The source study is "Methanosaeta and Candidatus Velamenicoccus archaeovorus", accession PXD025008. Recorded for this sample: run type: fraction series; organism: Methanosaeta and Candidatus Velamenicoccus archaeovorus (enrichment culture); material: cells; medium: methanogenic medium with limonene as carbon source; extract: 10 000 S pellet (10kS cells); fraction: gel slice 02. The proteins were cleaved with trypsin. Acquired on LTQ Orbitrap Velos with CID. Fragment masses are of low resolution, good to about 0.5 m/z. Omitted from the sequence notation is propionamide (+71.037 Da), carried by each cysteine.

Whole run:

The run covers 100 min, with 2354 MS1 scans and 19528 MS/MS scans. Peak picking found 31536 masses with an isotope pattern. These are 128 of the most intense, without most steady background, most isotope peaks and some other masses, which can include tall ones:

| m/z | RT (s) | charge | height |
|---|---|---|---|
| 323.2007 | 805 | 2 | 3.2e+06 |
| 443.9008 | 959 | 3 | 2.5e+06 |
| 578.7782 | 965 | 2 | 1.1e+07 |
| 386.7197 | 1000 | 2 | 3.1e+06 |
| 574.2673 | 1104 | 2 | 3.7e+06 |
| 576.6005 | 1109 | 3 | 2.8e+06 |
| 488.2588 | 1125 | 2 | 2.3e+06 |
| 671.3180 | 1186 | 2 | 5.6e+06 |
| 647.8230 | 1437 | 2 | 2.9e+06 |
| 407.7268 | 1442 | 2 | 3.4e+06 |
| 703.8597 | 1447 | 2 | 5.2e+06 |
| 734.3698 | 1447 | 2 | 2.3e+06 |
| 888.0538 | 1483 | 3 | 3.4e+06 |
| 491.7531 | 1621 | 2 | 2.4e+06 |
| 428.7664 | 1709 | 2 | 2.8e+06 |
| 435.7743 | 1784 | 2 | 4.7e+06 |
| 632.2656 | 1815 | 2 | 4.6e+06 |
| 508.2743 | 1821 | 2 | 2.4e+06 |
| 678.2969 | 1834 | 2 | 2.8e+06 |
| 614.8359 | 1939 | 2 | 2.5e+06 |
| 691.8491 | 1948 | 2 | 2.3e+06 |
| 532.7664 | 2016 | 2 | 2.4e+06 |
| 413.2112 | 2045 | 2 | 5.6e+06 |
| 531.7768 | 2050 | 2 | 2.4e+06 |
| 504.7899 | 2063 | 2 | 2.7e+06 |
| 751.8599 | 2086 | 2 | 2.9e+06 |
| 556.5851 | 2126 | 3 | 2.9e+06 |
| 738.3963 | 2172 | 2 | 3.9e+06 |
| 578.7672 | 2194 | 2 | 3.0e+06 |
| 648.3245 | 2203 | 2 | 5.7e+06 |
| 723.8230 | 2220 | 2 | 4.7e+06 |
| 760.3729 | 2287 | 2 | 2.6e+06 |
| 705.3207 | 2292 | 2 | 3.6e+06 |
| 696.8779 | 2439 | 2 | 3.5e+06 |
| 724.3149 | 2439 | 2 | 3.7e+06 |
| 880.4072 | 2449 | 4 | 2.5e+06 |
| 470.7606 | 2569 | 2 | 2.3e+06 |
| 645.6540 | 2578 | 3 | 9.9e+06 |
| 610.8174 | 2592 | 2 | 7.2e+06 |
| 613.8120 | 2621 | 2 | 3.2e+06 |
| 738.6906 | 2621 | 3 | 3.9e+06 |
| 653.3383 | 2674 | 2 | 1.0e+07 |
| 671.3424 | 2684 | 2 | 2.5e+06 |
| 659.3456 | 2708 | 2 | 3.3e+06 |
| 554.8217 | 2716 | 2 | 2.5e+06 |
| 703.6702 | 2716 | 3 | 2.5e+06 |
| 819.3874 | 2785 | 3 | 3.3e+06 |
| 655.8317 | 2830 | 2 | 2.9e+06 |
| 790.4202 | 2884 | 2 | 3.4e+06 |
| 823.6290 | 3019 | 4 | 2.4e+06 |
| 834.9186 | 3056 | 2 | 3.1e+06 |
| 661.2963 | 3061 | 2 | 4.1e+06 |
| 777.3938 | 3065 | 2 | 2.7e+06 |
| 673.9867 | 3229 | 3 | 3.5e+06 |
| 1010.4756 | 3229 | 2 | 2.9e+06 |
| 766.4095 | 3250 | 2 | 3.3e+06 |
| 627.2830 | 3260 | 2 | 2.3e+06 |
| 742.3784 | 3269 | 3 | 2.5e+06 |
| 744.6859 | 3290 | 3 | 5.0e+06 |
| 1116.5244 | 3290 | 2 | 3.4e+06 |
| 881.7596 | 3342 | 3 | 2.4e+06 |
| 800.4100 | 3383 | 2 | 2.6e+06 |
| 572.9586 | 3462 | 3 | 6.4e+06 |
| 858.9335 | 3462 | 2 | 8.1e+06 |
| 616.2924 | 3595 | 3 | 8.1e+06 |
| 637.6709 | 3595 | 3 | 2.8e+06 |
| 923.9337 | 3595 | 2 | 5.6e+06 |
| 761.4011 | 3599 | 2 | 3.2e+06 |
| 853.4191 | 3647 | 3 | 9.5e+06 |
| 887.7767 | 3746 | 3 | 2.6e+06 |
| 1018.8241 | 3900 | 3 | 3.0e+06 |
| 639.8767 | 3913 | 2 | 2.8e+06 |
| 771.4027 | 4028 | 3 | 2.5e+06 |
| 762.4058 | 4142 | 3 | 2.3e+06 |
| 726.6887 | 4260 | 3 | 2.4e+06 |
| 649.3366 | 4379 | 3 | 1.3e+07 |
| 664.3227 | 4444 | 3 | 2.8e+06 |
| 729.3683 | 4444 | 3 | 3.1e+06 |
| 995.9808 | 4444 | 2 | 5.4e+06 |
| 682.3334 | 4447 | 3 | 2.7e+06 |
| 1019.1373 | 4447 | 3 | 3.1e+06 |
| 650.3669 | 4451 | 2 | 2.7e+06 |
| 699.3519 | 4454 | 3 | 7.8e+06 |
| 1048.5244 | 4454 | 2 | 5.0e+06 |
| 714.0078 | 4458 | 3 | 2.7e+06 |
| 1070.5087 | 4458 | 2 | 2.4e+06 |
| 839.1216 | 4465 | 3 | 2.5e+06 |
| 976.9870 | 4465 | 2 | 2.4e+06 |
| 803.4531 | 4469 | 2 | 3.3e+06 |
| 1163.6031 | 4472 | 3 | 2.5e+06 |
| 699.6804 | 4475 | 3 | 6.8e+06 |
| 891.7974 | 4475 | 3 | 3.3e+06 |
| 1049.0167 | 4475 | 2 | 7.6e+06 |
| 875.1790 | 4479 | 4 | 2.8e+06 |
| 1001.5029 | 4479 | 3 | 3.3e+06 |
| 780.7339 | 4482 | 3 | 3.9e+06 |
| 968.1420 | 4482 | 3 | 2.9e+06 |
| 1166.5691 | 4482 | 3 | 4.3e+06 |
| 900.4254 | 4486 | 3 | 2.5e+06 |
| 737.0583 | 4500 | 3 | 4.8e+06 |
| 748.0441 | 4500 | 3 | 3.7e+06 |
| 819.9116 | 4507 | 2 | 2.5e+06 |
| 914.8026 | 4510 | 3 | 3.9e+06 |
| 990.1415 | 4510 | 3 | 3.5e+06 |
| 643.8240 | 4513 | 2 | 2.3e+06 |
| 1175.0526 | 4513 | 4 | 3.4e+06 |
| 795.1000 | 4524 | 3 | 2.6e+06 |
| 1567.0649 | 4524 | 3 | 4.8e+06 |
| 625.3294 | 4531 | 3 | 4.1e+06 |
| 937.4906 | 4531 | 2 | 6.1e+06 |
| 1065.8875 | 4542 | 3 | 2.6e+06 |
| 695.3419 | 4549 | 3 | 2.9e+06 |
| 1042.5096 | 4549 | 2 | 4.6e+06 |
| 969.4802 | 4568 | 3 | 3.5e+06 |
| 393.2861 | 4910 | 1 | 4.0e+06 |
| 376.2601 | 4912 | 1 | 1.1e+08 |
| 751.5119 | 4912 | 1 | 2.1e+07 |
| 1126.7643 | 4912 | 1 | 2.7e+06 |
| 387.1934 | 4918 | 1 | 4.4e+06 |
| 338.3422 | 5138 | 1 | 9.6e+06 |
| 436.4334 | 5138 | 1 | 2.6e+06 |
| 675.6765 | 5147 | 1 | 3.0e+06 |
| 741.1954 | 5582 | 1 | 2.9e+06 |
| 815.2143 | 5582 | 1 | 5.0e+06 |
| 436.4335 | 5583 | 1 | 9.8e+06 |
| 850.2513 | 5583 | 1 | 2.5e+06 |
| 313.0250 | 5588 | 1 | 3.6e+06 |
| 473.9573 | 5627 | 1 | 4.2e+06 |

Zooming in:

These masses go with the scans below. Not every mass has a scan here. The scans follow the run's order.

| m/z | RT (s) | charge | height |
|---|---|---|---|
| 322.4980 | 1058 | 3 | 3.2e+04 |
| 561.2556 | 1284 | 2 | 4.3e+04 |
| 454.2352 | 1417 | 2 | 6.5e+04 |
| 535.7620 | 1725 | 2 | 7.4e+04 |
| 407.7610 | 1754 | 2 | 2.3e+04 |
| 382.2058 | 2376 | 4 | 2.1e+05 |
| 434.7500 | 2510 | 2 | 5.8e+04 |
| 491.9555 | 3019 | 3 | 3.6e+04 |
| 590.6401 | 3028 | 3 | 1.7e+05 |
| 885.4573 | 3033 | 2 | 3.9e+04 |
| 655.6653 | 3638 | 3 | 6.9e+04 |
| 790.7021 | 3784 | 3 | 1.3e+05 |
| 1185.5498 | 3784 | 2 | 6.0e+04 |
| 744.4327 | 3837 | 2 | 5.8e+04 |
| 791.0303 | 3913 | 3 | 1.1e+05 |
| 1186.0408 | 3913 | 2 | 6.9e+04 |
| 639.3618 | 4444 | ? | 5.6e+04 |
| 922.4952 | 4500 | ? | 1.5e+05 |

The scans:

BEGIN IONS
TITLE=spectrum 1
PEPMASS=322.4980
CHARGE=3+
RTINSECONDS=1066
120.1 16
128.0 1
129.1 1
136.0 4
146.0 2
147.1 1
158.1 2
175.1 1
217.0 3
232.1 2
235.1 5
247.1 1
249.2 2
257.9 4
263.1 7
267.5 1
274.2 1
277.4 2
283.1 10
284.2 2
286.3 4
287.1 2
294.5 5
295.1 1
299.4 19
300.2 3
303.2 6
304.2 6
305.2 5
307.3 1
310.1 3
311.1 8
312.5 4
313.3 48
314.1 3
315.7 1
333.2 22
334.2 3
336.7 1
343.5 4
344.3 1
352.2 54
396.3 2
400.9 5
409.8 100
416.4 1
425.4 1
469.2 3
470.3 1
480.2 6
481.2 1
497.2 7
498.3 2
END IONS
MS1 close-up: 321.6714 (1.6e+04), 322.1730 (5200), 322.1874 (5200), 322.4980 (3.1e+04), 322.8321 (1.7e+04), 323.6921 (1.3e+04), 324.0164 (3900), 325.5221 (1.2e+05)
Likeliest peptide: FDDRVTGR [confident]
Ion assignments: 120.1 immonium F, 232.1 y2, 263.1 b2, 333.2 y3, 352.2 y6²⁺, 409.8 y7²⁺

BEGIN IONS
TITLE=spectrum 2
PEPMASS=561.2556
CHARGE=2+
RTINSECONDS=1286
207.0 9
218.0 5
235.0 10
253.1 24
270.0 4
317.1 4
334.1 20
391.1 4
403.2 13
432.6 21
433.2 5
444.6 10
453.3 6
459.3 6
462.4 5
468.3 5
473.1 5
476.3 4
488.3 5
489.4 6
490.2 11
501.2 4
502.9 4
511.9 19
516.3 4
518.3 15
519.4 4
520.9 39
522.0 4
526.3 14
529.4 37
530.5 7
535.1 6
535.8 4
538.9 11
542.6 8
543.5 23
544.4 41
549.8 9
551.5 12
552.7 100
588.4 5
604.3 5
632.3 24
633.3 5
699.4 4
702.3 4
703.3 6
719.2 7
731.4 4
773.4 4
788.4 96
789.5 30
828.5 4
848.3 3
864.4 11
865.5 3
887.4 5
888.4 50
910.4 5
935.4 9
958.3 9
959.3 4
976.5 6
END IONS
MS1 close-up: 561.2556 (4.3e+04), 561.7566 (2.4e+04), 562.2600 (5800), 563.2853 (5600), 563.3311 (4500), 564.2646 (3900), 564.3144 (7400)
Likeliest peptide: WM(ox)GVNN(deam)GQAK [confident]
Ion assignments: 218.0 y2, 334.1 b2, 391.1 b3, 403.2 y4, 468.3 y9²⁺, 490.2 b4, 501.2 y5-NH3, 518.3 y5, 519.4 y5 iso1, 552.7 prec-H2O²⁺, 604.3 b5, 632.3 y6, 633.3 y6 iso1, 719.2 b6, 731.4 y7, 788.4 y8, 789.5 y8 iso1, 887.4 b8-NH3, 935.4 y9, 958.3 b9-NH3, 959.3 b9-NH3 iso1

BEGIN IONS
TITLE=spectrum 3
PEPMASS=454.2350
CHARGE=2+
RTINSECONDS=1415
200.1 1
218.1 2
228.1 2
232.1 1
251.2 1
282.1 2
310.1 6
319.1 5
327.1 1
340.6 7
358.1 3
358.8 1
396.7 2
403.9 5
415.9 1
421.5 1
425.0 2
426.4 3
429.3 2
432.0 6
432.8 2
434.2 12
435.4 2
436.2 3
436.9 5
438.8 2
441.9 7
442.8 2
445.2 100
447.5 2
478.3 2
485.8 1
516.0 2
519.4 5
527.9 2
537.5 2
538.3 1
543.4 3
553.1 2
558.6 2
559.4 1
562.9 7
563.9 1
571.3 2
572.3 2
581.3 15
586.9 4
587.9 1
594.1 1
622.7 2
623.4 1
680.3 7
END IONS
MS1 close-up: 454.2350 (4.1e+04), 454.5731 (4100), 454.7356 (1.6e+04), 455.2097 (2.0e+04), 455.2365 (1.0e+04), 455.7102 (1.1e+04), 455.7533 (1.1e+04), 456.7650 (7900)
Likeliest peptide: QVVFDSGR [leaning]
Ion assignments: 310.1 b3-NH3, 319.1 y3, 340.6 y6²⁺, 434.2 y4, 435.4 y4 iso1, 445.2 prec-H2O²⁺, 571.3 b5-H2O, 572.3 b5-NH3, 581.3 y5, 680.3 y6

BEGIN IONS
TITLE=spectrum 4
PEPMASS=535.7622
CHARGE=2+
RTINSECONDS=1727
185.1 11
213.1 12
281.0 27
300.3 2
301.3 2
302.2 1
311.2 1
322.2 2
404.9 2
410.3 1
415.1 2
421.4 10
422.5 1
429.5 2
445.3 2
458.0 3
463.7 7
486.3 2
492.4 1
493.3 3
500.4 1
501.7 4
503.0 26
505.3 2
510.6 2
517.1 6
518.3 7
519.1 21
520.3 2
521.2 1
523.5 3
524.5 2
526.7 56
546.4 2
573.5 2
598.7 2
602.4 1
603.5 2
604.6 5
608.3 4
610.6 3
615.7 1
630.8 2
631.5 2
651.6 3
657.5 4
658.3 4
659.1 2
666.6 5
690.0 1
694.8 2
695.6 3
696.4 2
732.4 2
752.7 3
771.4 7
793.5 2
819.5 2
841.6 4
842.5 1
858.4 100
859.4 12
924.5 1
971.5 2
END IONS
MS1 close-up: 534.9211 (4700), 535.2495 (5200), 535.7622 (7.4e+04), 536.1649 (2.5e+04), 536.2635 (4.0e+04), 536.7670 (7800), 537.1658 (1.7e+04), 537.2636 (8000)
Likeliest peptide: VISYDNMTK [confident]
Ion assignments: 185.1 a2, 213.1 b2, 300.3 b3, 493.3 y4, 526.7 prec-H2O²⁺, 608.3 y5, 771.4 y6, 858.4 y7, 859.4 y7 iso1

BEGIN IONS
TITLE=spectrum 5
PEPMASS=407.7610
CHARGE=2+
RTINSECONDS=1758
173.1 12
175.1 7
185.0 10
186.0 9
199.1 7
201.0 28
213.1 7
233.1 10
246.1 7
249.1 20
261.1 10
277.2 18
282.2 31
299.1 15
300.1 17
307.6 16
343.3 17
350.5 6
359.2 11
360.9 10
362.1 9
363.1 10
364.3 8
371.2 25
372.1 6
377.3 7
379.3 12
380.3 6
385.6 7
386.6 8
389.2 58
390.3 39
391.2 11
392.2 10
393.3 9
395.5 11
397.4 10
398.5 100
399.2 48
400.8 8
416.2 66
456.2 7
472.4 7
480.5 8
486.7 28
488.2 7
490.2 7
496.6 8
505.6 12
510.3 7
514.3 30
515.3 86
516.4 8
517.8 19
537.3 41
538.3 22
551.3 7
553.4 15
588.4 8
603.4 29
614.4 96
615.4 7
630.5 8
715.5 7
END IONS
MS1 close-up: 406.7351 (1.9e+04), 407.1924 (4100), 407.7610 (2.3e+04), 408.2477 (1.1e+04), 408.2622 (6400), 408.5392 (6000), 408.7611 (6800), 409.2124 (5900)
Likeliest peptide: VTVVGLAR [confident]
Ion assignments: 173.1 a2, 175.1 y1, 201.0 b2, 246.1 y2, 282.2 b3-H2O, 300.1 b3, 359.2 y3, 398.5 prec-H2O²⁺, 416.2 y4, 456.2 b5, 515.3 y5, 516.4 y5 iso1, 551.3 b6-H2O, 614.4 y6, 615.4 y6 iso1, 715.5 y7

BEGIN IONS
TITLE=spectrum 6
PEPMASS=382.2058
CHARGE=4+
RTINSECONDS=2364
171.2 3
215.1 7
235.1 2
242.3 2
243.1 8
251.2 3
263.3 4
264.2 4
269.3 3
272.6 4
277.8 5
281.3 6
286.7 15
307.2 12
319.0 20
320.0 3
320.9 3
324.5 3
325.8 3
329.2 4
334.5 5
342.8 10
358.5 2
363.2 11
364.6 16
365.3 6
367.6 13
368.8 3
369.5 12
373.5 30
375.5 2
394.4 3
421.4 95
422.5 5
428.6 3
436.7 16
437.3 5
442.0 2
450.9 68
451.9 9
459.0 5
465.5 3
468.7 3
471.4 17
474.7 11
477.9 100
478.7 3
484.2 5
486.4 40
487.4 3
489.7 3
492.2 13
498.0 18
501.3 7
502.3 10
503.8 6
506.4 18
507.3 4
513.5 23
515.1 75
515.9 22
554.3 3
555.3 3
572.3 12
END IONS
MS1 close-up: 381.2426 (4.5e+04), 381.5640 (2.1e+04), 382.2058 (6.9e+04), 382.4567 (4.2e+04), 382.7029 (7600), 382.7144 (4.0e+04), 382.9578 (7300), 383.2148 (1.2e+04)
Likeliest peptide: NKEEALIDFYRK [confident]
Ion assignments: 243.1 b2, 286.7 b5²⁺, 307.2 y4²⁺, 421.4 y6²⁺, 471.4 y11³⁺, 477.9 y7²⁺, 501.3 b4, 513.5 y8²⁺, 572.3 b5

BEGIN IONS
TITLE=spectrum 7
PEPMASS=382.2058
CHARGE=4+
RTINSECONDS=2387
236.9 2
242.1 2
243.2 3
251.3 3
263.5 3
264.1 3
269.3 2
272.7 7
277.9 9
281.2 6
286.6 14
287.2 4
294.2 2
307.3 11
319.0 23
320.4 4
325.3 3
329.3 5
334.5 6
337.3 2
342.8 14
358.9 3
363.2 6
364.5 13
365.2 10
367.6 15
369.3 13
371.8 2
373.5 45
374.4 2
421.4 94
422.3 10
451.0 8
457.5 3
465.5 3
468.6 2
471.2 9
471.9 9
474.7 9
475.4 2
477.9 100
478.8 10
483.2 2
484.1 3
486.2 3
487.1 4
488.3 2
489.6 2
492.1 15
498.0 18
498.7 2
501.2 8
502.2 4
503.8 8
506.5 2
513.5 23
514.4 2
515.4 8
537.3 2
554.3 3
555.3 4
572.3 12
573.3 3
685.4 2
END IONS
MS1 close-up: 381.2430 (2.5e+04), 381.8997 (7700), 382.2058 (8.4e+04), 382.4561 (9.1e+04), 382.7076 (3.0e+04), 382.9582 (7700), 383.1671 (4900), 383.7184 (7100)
Same precursor as scan 6 and at about the same time. The peaks in common include that scan's b2, b4, b5, b5²⁺, y4²⁺, y6²⁺, y7²⁺ and y8²⁺.
Likeliest peptide: NKEEALIDFYRK [confident]
Ion assignments: 243.2 b2, 286.6 b5²⁺, 307.3 y4²⁺, 319.0 y7³⁺, 421.4 y6²⁺, 477.9 y7²⁺, 501.2 b4, 513.5 y8²⁺, 554.3 b5-H2O, 572.3 b5, 573.3 b5 iso1, 685.4 b6

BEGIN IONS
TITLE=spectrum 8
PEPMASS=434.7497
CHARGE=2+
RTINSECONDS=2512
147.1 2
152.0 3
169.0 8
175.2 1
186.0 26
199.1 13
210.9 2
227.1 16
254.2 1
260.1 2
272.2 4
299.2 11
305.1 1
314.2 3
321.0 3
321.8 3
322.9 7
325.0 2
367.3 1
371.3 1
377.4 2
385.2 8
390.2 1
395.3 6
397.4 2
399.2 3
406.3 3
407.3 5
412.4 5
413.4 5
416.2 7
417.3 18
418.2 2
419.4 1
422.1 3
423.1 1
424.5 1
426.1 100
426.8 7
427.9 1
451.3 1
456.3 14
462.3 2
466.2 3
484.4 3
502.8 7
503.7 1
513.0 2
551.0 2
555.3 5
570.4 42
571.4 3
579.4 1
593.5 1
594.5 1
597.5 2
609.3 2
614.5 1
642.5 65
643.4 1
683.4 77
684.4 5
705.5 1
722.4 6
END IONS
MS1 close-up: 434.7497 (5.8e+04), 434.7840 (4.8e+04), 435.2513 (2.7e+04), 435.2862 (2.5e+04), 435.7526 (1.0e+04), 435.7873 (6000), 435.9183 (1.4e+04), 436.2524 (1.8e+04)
Likeliest peptide: GQIYFLK [confident]
Ion assignments: 169.0 b2-NH3, 186.0 b2, 260.1 y2, 299.2 b3, 406.3 y6²⁺, 407.3 y3, 426.1 prec-H2O²⁺, 462.3 b4, 570.4 y4, 571.4 y4 iso1, 609.3 b5, 683.4 y5, 684.4 y5 iso1, 722.4 b6

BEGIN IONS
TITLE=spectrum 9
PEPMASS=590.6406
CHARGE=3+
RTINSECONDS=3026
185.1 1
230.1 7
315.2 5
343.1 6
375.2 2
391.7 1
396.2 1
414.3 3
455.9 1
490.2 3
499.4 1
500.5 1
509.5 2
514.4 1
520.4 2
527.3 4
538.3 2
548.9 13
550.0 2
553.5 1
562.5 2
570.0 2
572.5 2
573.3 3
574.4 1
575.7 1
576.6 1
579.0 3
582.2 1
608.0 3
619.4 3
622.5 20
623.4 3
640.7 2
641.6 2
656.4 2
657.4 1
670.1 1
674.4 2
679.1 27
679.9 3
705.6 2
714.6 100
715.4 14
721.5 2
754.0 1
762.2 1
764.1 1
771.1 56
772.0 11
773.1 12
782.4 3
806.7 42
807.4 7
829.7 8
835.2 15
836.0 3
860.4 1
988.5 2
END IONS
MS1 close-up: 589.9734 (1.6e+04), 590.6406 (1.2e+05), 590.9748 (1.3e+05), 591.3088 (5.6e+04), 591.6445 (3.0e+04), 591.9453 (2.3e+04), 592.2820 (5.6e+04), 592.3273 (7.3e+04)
Likeliest peptide: TGAIALFGEKYEDTVR [confident]
Ion assignments: 230.1 b3, 315.2 a4, 343.1 b4, 375.2 y3, 414.3 b5, 490.2 y4, 527.3 b6, 548.9 y9²⁺, 619.4 y5, 622.5 y10²⁺, 679.1 y11²⁺, 705.6 y12-H2O²⁺, 714.6 y12²⁺, 771.1 y13²⁺, 782.4 y6, 806.7 y14²⁺, 835.2 y15²⁺, 860.4 b9

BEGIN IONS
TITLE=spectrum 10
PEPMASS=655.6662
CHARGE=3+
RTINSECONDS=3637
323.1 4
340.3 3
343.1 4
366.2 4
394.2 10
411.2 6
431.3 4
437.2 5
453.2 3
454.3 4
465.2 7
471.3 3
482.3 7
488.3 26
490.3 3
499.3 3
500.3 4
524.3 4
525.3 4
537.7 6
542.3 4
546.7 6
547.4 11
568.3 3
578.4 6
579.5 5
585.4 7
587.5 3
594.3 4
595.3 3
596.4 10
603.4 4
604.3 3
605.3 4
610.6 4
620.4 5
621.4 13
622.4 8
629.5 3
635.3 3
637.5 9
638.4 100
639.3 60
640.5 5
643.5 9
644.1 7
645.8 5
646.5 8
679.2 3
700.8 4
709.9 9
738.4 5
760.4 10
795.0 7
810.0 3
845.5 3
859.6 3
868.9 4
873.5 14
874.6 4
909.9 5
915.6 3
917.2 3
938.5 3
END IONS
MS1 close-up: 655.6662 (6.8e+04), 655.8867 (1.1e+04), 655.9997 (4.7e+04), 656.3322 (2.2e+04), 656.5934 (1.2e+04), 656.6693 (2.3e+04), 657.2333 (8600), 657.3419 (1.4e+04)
Likeliest peptide: KSMPGMMETVLNVGLTEK [confident]
Ion assignments: 488.3 b9-H2O²⁺, 490.3 y4, 547.4 y5, 646.5 y6, 709.9 b13²⁺, 760.4 y7, 873.5 y8, 874.6 y8 iso1

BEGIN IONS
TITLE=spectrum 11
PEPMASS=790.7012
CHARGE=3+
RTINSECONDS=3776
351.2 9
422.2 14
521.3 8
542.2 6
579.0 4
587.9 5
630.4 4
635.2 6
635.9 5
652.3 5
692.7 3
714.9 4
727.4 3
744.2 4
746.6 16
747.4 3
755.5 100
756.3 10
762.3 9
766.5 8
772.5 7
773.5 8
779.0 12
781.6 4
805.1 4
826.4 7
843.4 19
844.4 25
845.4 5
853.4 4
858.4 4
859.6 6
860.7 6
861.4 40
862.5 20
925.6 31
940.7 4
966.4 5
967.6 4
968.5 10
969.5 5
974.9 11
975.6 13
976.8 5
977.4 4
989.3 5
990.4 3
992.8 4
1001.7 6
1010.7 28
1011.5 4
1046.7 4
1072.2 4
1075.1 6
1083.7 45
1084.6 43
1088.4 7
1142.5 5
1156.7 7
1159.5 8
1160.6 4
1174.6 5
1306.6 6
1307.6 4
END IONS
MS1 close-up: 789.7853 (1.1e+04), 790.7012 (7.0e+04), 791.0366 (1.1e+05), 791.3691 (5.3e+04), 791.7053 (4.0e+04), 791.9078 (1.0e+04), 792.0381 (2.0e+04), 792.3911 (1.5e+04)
Likeliest peptide: FTAGNGVDVPDTLDDSNMVAFGK [confident]
Ion assignments: 351.2 y3, 422.2 y4, 521.3 y5, 587.9 b12²⁺, 630.4 b7-NH3, 652.3 y6, 746.6 y14-H2O²⁺, 755.5 y14²⁺, 762.3 b8, 766.5 y7, 805.1 y15²⁺, 843.4 b9-H2O, 844.4 b9-NH3, 845.4 b9-NH3 iso1, 861.4 b9, 925.6 b18²⁺, 940.7 y18²⁺, 968.5 y9, 969.5 y9 iso1, 974.9 b19²⁺, 1010.7 b20²⁺, 1083.7 y10 or b21²⁺, 1174.6 b12

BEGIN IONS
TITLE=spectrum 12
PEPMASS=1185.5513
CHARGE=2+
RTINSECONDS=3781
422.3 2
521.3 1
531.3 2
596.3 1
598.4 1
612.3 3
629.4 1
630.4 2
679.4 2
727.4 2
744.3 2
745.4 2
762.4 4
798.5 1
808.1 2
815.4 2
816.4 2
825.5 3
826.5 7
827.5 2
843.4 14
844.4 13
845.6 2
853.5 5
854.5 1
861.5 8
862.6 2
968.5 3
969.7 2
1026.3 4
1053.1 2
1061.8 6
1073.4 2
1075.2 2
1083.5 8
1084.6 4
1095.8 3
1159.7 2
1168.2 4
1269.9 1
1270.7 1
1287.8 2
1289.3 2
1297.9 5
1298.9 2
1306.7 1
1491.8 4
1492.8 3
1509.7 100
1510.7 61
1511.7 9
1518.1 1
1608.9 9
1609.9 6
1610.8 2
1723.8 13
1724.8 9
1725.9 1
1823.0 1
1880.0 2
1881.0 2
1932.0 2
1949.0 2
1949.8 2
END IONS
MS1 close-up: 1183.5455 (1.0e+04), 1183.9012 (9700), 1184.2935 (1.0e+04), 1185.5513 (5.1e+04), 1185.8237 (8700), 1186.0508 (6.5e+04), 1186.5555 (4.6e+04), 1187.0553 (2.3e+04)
Same neutral mass as scan 11, at another charge and at about the same time. The peaks in common include that scan's b8, b9, y4 and y9.
Likeliest peptide: FTAGNGVDVPDTLDDSNMVAFGK [confident]
Ion assignments: 422.3 y4, 531.3 b6-NH3, 629.4 b7-H2O, 630.4 b7-NH3, 744.3 b8-H2O, 762.4 b8, 843.4 b9-H2O, 853.5 y8, 854.5 y8 iso1, 861.5 b9, 968.5 y9, 969.7 y9 iso1, 1026.3 y20²⁺, 1061.8 y21²⁺, 1073.4 b11, 1083.5 y10, 1084.6 y10 iso1, 1491.8 y14-H2O, 1509.7 y14, 1510.7 y14 iso1, 1608.9 y15, 1609.9 y15 iso1, 1723.8 y16, 1724.8 y16 iso1, 1949.0 b19

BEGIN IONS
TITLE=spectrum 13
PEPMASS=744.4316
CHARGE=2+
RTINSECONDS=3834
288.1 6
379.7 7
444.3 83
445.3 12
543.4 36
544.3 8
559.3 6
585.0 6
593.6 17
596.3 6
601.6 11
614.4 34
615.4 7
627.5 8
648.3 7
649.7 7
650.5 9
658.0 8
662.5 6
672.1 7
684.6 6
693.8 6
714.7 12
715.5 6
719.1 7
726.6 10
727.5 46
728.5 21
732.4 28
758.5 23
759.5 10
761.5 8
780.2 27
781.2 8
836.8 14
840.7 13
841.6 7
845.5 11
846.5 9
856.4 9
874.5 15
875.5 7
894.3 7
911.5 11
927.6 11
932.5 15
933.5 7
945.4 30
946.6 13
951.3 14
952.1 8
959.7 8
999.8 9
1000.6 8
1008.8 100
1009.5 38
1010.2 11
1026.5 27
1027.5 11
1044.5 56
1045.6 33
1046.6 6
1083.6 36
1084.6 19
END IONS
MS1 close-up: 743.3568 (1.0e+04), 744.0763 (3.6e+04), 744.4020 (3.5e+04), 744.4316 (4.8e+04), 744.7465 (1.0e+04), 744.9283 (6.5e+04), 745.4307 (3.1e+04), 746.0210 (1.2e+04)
Likeliest peptide: FSAVGDAILAVPSLK [fairly confident]
Ion assignments: 288.1 b3-H2O, 444.3 y4, 445.3 y4 iso1, 543.4 y5, 544.3 y5 iso1, 559.3 b6-H2O, 614.4 y6, 615.4 y6 iso1, 627.5 y13²⁺, 648.3 b7, 727.5 y7, 728.5 y7 iso1, 761.5 b8, 840.7 y8, 841.6 y8 iso1, 874.5 b9, 875.5 b9 iso1, 911.5 y9, 927.6 b10-H2O, 945.4 b10, 946.6 b10 iso1, 1026.5 y10 or b11-H2O, 1044.5 b11, 1045.6 b11 iso1, 1083.6 y11, 1084.6 y11 iso1

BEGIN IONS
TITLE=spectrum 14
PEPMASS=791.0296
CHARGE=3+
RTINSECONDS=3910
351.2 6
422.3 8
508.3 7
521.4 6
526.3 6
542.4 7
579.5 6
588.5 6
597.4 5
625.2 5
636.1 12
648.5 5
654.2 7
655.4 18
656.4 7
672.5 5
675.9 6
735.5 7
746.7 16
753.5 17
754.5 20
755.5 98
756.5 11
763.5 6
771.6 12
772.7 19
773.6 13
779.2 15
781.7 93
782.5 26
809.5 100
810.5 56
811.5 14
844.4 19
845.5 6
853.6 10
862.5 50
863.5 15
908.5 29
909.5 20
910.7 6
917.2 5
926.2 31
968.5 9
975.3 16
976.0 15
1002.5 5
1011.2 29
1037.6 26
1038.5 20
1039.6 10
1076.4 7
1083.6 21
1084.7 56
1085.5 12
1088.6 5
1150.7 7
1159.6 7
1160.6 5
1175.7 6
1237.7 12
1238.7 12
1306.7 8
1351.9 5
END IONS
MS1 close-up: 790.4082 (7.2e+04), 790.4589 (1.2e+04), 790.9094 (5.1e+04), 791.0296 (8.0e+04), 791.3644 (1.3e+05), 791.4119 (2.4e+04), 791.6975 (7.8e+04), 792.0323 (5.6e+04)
Against scan 12, the neutral mass is about 0.98 Da heavier. The peaks in common include scan 12's y4, y9 and y10.
Likeliest peptide: FTAGN(deam)GVDVPDTLDDSNMVAFGK [leaning]
Ion assignments: 351.2 y3, 422.3 y4, 521.4 y5, 542.4 y10²⁺, 579.5 b12-H2O²⁺, 588.5 b12²⁺, 648.5 b7, 755.5 y14²⁺, 763.5 b8, 844.4 b9-H2O, 845.5 b9-H2O iso1, 853.6 y8 or y16-H2O²⁺, 862.5 b9 or y16²⁺, 926.2 b18²⁺, 968.5 y9, 975.3 b19²⁺, 1011.2 b20²⁺, 1083.6 y10, 1084.7 b21²⁺, 1175.7 b12

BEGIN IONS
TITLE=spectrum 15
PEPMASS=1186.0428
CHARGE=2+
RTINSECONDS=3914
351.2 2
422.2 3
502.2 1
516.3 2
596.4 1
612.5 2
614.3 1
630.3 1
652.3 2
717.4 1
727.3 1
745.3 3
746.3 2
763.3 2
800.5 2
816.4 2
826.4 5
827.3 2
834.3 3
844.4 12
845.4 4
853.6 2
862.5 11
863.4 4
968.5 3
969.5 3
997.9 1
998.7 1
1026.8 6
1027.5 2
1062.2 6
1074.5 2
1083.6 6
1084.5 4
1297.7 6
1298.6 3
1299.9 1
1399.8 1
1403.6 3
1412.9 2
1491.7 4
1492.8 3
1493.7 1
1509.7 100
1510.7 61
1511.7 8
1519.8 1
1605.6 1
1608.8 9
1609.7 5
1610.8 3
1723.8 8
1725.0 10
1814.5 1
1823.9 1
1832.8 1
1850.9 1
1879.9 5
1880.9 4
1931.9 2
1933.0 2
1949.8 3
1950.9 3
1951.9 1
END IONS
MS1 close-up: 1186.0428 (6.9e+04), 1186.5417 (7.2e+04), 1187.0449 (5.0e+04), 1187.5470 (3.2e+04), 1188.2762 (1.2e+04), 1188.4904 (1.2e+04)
Relative to scan 12, the neutral mass is about 0.98 Da heavier. Shared peaks include that scan's y4, y9, y10, y14, y15, y16, y20²⁺ and y21²⁺.
Likeliest peptide: FTAGN(deam)GVDVPDTLDDSNMVAFGK [fairly confident]
Ion assignments: 351.2 y3, 422.2 y4, 630.3 b7-H2O, 745.3 b8-H2O, 763.3 b8, 834.3 a9, 844.4 b9-H2O, 862.5 b9, 863.4 b9 iso1, 968.5 y9, 1026.8 y20²⁺, 1062.2 y21²⁺, 1074.5 b11, 1083.6 y10, 1084.5 y10 iso1, 1297.7 y12, 1298.6 y12 iso1, 1403.6 b14, 1491.7 y14-H2O, 1509.7 y14, 1510.7 y14 iso1, 1608.8 y15, 1609.7 y15 iso1, 1723.8 y16, 1725.0 y16 iso1, 1879.9 y18, 1880.9 y18 iso1, 1931.9 b19-H2O, 1949.8 b19, 1950.9 b19 iso1

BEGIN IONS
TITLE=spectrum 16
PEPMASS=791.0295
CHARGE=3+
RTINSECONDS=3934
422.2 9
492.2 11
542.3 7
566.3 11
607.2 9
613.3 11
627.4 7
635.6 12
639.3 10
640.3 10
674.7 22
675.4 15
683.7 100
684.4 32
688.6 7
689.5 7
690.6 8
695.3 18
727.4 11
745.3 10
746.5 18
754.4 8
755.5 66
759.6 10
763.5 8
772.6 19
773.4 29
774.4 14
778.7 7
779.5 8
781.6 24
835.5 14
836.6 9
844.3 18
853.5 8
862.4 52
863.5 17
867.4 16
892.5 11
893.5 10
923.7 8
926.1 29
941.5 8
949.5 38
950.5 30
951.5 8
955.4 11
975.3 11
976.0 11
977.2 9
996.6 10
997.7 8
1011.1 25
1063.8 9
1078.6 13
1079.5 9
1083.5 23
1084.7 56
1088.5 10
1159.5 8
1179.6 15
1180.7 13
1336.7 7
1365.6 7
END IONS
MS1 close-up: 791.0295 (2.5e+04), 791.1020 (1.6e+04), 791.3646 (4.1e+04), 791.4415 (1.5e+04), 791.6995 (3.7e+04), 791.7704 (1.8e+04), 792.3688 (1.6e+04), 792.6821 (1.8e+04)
The same neutral mass as scan 15, at another charge and at about the same time. The peaks in common include that scan's b8, y4 and y10.
Likeliest peptide: FTAGN(deam)GVDVPDTLDDSNMVAFGK [leaning]
Ion assignments: 422.2 y4, 492.2 b5, 542.3 y10²⁺, 745.3 b8-H2O, 755.5 y14²⁺, 763.5 b8, 835.5 y8-H2O, 836.6 y8-H2O iso1, 844.3 b9-H2O, 853.5 y8, 862.4 b9 or y16²⁺, 926.1 b18²⁺, 941.5 b10-H2O, 1011.1 b20²⁺, 1083.5 y10, 1084.7 b21²⁺

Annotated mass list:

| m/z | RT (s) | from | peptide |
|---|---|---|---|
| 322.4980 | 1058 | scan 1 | FDDRVTGR |
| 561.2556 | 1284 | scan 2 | WM(ox)GVNN(deam)GQAK |
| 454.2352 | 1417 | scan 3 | QVVFDSGR (uncertain) |
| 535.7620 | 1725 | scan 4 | VISYDNMTK |
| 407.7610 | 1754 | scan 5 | VTVVGLAR |
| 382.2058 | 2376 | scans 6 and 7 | NKEEALIDFYRK |
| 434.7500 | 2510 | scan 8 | GQIYFLK |
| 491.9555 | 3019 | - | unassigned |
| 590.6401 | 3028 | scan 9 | TGAIALFGEKYEDTVR |
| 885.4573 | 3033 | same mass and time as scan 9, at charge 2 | TGAIALFGEKYEDTVR |
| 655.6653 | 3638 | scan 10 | KSMPGMMETVLNVGLTEK |
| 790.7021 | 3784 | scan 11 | FTAGNGVDVPDTLDDSNMVAFGK |
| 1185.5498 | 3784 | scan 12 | FTAGNGVDVPDTLDDSNMVAFGK |
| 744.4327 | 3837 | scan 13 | FSAVGDAILAVPSLK |
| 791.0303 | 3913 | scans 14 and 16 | FTAGN(deam)GVDVPDTLDDSNMVAFGK (uncertain) |
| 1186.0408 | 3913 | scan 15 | FTAGN(deam)GVDVPDTLDDSNMVAFGK |
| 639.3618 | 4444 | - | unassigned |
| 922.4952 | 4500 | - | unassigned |